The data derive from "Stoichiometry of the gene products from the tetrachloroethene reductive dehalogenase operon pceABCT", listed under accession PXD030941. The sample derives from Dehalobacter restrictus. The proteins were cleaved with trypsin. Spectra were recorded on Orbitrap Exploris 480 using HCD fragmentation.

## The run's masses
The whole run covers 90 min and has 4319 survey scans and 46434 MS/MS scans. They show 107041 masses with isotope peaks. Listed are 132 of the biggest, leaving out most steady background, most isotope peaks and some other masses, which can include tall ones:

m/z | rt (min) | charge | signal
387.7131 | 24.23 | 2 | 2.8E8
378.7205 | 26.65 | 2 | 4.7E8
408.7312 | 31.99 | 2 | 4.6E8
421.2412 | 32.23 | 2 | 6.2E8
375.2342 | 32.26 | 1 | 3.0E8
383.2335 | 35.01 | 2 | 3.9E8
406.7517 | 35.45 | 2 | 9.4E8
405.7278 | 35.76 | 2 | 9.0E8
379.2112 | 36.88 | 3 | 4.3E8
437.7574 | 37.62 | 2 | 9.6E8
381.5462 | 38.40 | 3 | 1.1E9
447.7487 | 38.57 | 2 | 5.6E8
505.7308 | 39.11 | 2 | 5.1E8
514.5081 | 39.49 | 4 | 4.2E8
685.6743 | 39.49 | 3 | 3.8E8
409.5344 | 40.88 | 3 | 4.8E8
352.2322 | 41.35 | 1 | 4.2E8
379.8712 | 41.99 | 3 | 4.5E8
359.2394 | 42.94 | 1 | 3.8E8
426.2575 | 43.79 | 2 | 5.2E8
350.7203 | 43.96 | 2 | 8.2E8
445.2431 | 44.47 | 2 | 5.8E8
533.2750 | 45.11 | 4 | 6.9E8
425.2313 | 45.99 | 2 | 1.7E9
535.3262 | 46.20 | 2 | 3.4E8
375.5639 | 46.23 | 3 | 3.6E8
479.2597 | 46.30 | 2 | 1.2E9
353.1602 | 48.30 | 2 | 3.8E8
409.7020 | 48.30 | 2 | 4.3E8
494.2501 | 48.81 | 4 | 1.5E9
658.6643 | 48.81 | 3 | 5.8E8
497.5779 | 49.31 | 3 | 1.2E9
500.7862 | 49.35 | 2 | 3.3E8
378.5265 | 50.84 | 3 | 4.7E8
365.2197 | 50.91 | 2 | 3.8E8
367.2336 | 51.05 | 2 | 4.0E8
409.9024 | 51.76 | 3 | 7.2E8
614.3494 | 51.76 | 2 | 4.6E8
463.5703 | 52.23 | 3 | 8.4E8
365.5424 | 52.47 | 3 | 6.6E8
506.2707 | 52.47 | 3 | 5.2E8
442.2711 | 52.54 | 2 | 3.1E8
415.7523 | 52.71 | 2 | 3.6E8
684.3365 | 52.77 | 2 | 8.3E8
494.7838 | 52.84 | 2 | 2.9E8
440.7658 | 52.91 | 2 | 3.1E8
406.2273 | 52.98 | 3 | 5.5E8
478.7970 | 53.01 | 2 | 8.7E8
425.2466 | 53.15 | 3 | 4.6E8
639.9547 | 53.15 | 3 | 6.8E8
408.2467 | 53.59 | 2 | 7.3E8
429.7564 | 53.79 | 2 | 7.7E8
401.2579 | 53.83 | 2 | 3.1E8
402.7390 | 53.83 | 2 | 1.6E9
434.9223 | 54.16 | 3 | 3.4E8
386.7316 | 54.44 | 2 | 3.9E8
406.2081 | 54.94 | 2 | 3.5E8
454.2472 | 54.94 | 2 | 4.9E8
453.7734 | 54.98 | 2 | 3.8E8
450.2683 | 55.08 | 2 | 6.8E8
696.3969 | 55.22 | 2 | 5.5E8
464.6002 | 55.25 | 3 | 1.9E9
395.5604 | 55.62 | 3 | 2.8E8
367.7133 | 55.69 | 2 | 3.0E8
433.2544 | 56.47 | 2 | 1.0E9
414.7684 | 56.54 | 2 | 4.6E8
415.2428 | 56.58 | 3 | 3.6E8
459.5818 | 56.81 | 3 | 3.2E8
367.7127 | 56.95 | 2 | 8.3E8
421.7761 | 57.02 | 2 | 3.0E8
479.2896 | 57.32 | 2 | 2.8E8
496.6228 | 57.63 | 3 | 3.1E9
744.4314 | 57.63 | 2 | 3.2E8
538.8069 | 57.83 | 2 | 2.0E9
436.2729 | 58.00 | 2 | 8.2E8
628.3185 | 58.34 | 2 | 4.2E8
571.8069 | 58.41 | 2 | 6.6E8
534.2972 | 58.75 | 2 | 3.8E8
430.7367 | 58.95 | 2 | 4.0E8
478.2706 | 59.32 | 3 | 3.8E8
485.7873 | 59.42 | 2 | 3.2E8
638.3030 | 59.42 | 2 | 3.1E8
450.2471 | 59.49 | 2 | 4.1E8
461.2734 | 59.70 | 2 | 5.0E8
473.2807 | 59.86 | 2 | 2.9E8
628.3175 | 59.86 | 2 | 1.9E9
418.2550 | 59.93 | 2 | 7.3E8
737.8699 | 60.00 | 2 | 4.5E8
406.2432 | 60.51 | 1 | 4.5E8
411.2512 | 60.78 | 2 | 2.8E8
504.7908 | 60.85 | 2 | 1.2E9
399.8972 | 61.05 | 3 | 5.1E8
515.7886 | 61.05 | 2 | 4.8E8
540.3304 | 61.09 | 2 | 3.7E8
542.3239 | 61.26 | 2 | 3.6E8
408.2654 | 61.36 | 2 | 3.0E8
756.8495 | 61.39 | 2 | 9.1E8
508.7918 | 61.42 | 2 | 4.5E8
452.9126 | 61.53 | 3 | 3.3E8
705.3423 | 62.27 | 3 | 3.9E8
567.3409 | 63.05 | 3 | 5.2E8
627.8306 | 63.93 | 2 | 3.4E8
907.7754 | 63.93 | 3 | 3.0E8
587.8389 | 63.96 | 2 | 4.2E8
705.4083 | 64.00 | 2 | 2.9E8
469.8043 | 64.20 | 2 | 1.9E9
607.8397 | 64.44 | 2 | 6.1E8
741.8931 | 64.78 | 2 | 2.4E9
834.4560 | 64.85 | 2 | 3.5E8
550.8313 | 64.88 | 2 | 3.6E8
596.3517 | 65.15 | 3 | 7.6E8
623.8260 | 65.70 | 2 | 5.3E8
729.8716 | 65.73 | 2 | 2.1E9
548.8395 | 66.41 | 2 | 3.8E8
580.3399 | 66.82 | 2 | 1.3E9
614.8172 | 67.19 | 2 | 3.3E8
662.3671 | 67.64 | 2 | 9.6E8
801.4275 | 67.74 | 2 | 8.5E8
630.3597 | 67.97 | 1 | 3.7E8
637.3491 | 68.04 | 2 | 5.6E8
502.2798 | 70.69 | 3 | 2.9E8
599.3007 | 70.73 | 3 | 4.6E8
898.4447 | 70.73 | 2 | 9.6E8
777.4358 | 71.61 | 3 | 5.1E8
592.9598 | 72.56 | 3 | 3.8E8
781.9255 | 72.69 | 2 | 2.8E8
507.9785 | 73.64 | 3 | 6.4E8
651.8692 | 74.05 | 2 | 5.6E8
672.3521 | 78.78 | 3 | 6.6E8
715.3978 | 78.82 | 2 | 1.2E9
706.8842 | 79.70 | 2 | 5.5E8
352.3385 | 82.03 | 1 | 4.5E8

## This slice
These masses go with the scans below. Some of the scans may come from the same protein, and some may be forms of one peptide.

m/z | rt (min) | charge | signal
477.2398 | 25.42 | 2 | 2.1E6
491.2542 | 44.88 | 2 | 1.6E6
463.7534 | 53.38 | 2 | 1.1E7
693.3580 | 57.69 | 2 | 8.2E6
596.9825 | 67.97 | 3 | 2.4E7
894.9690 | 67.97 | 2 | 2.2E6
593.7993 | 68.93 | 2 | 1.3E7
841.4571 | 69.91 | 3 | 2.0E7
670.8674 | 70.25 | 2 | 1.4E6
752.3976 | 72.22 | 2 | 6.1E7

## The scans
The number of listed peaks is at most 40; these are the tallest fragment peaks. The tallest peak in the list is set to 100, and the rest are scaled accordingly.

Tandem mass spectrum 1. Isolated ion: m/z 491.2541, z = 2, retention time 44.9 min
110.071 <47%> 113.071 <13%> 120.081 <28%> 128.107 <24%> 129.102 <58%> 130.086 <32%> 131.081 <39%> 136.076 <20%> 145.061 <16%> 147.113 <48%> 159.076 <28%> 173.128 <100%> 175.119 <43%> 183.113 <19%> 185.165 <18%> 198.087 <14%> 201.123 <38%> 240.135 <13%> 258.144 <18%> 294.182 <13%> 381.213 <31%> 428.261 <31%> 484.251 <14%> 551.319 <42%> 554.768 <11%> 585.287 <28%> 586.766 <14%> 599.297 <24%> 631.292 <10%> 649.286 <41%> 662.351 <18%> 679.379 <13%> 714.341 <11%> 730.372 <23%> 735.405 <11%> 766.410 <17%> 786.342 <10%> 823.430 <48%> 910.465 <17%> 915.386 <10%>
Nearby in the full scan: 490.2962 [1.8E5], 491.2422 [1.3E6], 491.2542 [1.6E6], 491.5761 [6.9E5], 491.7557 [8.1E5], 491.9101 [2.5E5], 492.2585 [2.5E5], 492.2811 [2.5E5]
Fragment assignments:
mz,ion
120.08,Imm-F
129.10,y1-H2O
130.09,y1-NH3
131.08,a2
147.11,y1
159.08,b2
198.09,b3-H2O
240.14,int. GLS-H2O
258.14,int. GLS
294.18,y2
381.21,y3
551.32,y5
662.35,y6-NH3
679.38,y6
766.41,y7
823.43,y8
910.47,y9
ID: ASGSQGLSFK (99%)
Protein: Chemotaxis protein (GQ588_03170, A0A857DFY5)

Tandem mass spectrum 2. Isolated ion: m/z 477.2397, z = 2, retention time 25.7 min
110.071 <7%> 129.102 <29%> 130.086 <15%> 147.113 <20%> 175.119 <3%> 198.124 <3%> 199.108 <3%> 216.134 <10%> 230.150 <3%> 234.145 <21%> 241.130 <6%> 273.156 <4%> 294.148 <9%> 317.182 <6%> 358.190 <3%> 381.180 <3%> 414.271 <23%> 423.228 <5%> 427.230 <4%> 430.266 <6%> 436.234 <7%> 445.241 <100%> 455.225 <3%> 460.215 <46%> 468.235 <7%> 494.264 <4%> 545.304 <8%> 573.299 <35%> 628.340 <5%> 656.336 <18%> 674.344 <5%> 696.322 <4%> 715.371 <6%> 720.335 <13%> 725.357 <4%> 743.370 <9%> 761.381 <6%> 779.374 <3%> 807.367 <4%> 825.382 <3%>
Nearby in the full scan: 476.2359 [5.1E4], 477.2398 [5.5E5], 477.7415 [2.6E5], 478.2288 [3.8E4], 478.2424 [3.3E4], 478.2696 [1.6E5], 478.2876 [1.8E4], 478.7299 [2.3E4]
Fragment assignments:
mz,ion
129.10,y1-H2O
130.09,y1-NH3
147.11,y1
216.13,y2-H2O
234.15,y2
241.13,b2-NH3
317.18,y3-CH4SO
381.18,y3
430.27,y4-CH4SO
445.24,parent-CH4SO²⁺
460.22,b4
468.24,parent-H2O²⁺
494.26,y4
545.30,a5
573.30,b5
656.34,b6-CH4SO
696.32,y6
720.34,b6
743.37,b7-CH4SO
779.37,a7
807.37,b7
ID: TRSDIM(ox)SK (99%)
Protein: Chemotaxis protein (GQ588_03170, A0A857DFY5)

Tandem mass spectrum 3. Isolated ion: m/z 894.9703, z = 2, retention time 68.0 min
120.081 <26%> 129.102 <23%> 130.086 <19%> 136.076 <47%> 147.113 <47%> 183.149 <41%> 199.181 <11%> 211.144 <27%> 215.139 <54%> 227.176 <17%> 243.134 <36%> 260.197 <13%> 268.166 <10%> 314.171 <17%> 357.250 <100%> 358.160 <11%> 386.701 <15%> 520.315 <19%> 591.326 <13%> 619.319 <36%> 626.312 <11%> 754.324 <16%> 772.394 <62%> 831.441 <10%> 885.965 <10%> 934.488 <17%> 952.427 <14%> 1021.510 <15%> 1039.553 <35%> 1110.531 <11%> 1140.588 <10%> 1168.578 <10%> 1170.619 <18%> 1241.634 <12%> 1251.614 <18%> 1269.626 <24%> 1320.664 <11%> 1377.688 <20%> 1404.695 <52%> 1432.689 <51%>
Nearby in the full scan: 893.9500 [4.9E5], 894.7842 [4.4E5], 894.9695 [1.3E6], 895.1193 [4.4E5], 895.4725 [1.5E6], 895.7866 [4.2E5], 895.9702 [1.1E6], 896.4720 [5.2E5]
Fragment assignments:
mz,ion
120.08,Imm-F
129.10,y1-H2O
130.09,y1-NH3
136.08,Imm-Y
147.11,y1
183.15,int. IP-CO
211.14,int. IP
260.20,y2
268.17,int. GIP
357.25,y3
520.32,y4
591.33,a5
619.32,b5
626.31,b11-H2O²⁺
885.97,parent-H2O²⁺
1021.51,b9
1140.59,a10
1168.58,b10
1170.62,y10
1241.63,a11
1251.61,b11-H2O
1269.63,b11
1404.70,a12
1432.69,b12
ID: ERYGIPFASFTYPIK (98%)
Protein: Chemotaxis protein (GQ588_03170, A0A857DFY5)

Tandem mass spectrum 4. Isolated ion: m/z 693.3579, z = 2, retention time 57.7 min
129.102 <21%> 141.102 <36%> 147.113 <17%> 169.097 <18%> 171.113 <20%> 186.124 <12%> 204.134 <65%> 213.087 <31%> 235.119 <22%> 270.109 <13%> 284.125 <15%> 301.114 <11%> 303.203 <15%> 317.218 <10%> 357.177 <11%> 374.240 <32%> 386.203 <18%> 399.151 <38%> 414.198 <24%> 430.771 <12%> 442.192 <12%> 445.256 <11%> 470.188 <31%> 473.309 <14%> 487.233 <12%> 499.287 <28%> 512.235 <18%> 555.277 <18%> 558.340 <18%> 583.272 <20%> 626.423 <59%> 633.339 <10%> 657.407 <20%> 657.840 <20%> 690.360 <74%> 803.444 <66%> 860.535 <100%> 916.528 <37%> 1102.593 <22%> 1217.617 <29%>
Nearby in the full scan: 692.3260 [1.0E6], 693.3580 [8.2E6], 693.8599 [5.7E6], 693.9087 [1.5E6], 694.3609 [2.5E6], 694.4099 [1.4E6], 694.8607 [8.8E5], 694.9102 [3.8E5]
Fragment assignments:
mz,ion
129.10,y1-H2O
141.10,a2
147.11,y1
169.10,b2
171.11,int. IG
186.12,y2-H2O
204.13,y2
213.09,int. PD
270.11,int. PDG
284.13,b3
317.22,y3
374.24,y4
399.15,int. PDGE
442.19,a5
470.19,b5
473.31,y5
512.24,int. PDGEI
555.28,a6
583.27,b6
633.34,y6
657.84,y13²⁺
690.36,y7
803.44,y8
916.53,y9
1102.59,y11
1217.62,y12
ID: APDGEIIGC(cam)VGIGK (99%)
Protein: Chemotaxis protein (GQ588_03170, A0A857DFY5)

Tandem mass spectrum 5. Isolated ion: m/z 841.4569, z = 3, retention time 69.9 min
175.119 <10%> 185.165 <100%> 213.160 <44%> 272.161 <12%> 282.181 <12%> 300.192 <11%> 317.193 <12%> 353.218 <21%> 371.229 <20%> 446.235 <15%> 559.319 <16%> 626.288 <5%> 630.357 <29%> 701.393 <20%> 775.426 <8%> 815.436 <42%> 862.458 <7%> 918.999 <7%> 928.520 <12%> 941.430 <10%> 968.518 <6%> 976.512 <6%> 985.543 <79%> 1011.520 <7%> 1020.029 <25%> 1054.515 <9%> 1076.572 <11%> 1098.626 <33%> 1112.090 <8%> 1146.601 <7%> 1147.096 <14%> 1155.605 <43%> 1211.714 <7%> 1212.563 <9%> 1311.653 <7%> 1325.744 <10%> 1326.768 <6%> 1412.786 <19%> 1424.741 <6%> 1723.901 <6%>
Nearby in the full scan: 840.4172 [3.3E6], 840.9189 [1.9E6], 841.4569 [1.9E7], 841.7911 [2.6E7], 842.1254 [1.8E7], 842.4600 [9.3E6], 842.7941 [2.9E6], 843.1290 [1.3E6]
Fragment assignments:
mz,ion
175.12,y1
185.17,a2
213.16,b2
272.16,int. ISA
282.18,b3-H2O
300.19,b3
317.19,y3
353.22,b4-H2O
371.23,b4
446.24,y4
559.32,y5
630.36,y6
701.39,y7
775.43,y15²⁺
815.44,y8
862.46,y17²⁺
919.00,y18²⁺
928.52,y9
968.52,y10-NH3
976.51,y19²⁺
985.54,y10
1011.52,y20-NH3²⁺
1020.03,y20²⁺
1076.57,y21²⁺
1098.63,y11
1112.09,y22²⁺
1146.60,y23-H2O²⁺
1147.10,y23-NH3²⁺
1155.61,y23²⁺
1211.71,y12
1311.65,b13
1325.74,y13
1412.79,y14
1424.74,b14
1723.90,y17
ID: VISAISDISSHSNLLGLNAAIEAAR (99%)
Protein: Chemotaxis protein (GQ588_03170, A0A857DFY5)

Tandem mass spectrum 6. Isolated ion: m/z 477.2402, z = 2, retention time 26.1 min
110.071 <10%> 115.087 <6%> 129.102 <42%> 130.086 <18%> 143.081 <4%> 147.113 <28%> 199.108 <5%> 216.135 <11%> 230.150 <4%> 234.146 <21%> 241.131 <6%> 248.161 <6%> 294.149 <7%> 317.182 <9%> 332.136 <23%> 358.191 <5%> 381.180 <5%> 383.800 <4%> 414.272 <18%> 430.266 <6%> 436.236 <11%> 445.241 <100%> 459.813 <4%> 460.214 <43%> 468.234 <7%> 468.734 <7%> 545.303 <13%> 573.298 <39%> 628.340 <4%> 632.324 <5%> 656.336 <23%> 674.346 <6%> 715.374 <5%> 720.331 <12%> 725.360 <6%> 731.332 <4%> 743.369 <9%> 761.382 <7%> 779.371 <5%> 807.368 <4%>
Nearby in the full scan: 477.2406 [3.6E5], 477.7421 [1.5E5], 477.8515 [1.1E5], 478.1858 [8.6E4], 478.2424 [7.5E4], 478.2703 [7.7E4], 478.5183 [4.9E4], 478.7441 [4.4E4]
The same precursor as scan 2 and at about the same time. The peaks in common include scan 2's b4, b5, b6, b7, y1, y2 and y3.
Fragment assignments:
mz,ion
129.10,y1-H2O
130.09,y1-NH3
147.11,y1
216.14,y2-H2O
234.15,y2
241.13,b2-NH3
317.18,y3-CH4SO
381.18,y3
430.27,y4-CH4SO
445.24,parent-CH4SO²⁺
460.21,b4
468.23,parent-H2O²⁺
468.73,parent-H2O²⁺ 13C
545.30,a5
573.30,b5
632.32,y6-CH4SO
656.34,b6-CH4SO
720.33,b6
743.37,b7-CH4SO
779.37,a7
807.37,b7
ID: TRSDIM(ox)SK (99%)
Protein: Chemotaxis protein (GQ588_03170, A0A857DFY5)

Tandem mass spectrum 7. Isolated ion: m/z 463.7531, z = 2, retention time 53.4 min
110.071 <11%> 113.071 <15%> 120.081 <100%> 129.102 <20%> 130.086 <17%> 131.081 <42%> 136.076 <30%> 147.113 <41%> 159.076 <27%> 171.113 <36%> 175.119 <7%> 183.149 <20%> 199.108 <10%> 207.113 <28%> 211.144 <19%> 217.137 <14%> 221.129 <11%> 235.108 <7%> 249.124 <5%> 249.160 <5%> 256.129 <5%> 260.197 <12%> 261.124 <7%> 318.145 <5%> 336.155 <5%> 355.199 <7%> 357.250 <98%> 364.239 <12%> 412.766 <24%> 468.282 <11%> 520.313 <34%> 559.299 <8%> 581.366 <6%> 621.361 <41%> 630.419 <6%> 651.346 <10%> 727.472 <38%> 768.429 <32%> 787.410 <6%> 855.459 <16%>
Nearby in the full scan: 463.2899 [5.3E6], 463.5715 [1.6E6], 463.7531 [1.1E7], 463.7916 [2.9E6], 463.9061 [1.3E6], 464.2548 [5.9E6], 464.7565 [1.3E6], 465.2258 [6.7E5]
Compared with scan 3, the neutral mass is about 862.43 Da lighter. The peaks in common include that scan's y1, y2, y3 and y4. Shifted by that mass: that scan's b9 to 159.08 (b2 here).
Fragment assignments:
mz,ion
120.08,Imm-F
129.10,y1-H2O
130.09,y1-NH3
131.08,a2
136.08,Imm-Y
147.11,y1
159.08,b2
183.15,int. PI-CO
207.11,int. SF-CO
211.14,int. PI
221.13,int. FT-CO
235.11,int. SF
249.12,int. FT
260.20,y2
261.12,int. YP
318.15,int. SFT-H2O
336.16,int. SFT
357.25,y3
520.31,y4
621.36,y5
768.43,y6
855.46,y7
ID: ASFTYPIK (99%)
Protein: Chemotaxis protein (GQ588_03170, A0A857DFY5)

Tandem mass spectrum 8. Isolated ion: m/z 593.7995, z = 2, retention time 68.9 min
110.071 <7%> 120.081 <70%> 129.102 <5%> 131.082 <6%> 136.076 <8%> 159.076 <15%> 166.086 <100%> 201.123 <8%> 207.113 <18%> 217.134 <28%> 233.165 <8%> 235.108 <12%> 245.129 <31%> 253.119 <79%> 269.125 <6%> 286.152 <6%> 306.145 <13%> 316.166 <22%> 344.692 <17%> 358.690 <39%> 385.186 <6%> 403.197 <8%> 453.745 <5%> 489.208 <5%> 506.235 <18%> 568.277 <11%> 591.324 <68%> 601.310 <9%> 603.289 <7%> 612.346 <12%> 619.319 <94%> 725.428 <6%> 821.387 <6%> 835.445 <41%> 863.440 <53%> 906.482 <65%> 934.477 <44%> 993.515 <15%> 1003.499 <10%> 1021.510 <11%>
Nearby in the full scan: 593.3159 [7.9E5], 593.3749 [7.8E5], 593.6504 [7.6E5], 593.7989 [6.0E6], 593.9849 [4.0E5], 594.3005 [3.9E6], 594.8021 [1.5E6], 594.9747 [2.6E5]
Relative to scan 3, the neutral mass is about 602.34 Da lighter. The peaks in common include that scan's b5 and b9. Moved by the same mass: that scan's y10 to 568.28 (y5 here).
Fragment assignments:
mz,ion
120.08,Imm-F
131.08,int. AS-CO
136.08,Imm-Y
159.08,int. AS
166.09,y1
217.13,int. PF-CO
235.11,y2-H2O
245.13,int. PF
253.12,y2
269.13,b2-NH3
286.15,b2
306.15,y3-H2O
316.17,int. PFA
358.69,b6²⁺
403.20,int. PFAS
489.21,b4-NH3
506.24,b4
568.28,y5
591.32,a5
601.31,b5-H2O
619.32,b5
835.45,a7
863.44,b7
906.48,a8
934.48,b8
993.52,a9
1003.50,b9-H2O
1021.51,b9
ID: ERYGIPFASF (99%)
Protein: Chemotaxis protein (GQ588_03170, A0A857DFY5)

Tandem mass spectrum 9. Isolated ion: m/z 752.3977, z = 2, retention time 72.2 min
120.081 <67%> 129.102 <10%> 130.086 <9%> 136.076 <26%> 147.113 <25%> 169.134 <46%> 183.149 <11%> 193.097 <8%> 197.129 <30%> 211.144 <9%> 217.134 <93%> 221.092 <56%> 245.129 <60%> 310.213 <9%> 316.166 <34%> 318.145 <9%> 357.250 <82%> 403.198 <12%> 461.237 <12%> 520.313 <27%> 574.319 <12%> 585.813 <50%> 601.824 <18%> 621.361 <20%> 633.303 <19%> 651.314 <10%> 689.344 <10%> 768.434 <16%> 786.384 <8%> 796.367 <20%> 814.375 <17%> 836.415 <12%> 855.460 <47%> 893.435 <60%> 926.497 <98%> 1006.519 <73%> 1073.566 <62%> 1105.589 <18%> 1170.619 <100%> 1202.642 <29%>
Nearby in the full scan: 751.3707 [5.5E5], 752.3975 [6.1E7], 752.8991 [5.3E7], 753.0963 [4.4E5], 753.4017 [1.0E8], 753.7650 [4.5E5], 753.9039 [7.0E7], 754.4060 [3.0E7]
Against scan 3, the neutral mass is about 285.15 Da lighter. Recurring here: that scan's y1, y3, y4 and y10.
Fragment assignments:
mz,ion
120.08,Imm-F
129.10,y1-H2O
130.09,y1-NH3
136.08,Imm-Y
147.11,y1
183.15,int. IP-CO
193.10,a2
211.14,int. IP
217.13,int. PF-CO
221.09,b2
245.13,int. PF
316.17,b3-H2O
357.25,y3
403.20,int. PFAS
520.31,y4
585.81,y10²⁺
621.36,y5
651.31,int. PFASFT
768.43,y6
855.46,y7
926.50,y8
1073.57,y9
1170.62,y10
ID: YGIPFASFTYPIK (99%)
Protein: Chemotaxis protein (GQ588_03170, A0A857DFY5)

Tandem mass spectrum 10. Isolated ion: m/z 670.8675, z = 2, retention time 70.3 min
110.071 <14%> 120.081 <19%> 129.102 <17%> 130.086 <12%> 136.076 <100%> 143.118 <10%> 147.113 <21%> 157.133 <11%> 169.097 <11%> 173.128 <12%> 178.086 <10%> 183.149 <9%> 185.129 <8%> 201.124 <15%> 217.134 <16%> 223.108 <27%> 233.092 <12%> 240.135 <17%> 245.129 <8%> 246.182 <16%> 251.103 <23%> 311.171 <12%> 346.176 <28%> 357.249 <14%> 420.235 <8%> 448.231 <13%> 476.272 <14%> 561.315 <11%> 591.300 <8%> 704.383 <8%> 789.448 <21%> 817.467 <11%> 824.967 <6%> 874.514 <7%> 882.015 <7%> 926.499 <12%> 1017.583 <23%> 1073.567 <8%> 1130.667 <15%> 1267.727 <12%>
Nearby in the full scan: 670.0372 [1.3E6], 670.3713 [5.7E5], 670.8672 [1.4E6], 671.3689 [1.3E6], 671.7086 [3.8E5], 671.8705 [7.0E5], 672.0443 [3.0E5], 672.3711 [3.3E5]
Relative to scan 9, the neutral mass is about 163.06 Da lighter. The peaks in common include scan 9's y1, y3, y8 and y9.
Fragment assignments:
mz,ion
120.08,Imm-F
129.10,y1-H2O
130.09,y1-NH3
136.08,Imm-Y
143.12,a2
147.11,y1
357.25,y3
926.50,y8
1073.57,y9
ID: GIPFASFTYPIK (80%)
Protein: Chemotaxis protein (GQ588_03170, A0A857DFY5), if the peptide is right

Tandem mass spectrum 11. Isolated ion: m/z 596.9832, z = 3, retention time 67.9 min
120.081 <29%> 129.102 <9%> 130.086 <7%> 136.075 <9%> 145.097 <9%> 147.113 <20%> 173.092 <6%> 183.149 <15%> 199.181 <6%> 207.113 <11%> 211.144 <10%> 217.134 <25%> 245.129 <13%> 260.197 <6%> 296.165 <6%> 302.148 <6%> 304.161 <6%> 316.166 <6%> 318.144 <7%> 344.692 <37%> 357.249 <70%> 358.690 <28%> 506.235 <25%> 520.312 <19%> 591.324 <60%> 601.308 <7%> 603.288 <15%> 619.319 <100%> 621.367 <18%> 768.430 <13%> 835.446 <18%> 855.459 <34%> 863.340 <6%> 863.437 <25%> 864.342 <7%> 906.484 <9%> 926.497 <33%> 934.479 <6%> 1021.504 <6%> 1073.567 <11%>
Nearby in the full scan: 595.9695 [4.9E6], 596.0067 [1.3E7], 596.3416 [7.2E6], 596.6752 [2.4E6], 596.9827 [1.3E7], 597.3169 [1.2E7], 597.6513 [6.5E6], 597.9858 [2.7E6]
Same neutral mass as scan 3, in a different charge state and at about the same time. Recurring here: scan 3's b5, b9, y1, y2, y3 and y4.
Fragment assignments:
mz,ion
120.08,Imm-F
129.10,y1-H2O
130.09,y1-NH3
136.08,Imm-Y
147.11,y1
183.15,int. IP-CO
211.14,int. IP
217.13,int. PF-CO
245.13,int. PF
260.20,y2
316.17,int. PFA
357.25,y3
358.69,b6²⁺
506.24,b4
520.31,y4
591.32,a5
601.31,b5-H2O
619.32,b5
621.37,y5
768.43,y6
835.45,a7
855.46,y7
863.44,b7
906.48,a8
926.50,y8
934.48,b8
1021.50,b9
1073.57,y9
ID: ERYGIPFASFTYPIK (99%)
Protein: Chemotaxis protein (GQ588_03170, A0A857DFY5)

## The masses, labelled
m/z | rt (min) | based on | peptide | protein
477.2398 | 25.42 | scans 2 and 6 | TRSDIM(ox)SK | Chemotaxis protein (A0A857DFY5)
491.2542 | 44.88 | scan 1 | ASGSQGLSFK | Chemotaxis protein (A0A857DFY5)
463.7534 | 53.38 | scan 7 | ASFTYPIK | Chemotaxis protein (A0A857DFY5)
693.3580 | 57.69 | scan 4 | APDGEIIGC(cam)VGIGK | Chemotaxis protein (A0A857DFY5)
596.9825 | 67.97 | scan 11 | ERYGIPFASFTYPIK | Chemotaxis protein (A0A857DFY5)
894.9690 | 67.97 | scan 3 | ERYGIPFASFTYPIK | Chemotaxis protein (A0A857DFY5)
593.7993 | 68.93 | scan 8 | ERYGIPFASF | Chemotaxis protein (A0A857DFY5)
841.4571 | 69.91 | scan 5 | VISAISDISSHSNLLGLNAAIEAAR | Chemotaxis protein (A0A857DFY5)
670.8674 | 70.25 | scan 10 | GIPFASFTYPIK (uncertain) | Chemotaxis protein (A0A857DFY5), if the peptide is right
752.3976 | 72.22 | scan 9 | YGIPFASFTYPIK | Chemotaxis protein (A0A857DFY5)

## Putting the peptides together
- Scans 1, 2, 3, 4, 5, 6, 7, 8, 9 and 11: 8 peptides of Chemotaxis protein (GQ588_03170, A0A857DFY5). These scans cover residues 77-113, 143-152 and 173-197 of its 286 residues. Scan 10 may belong here too.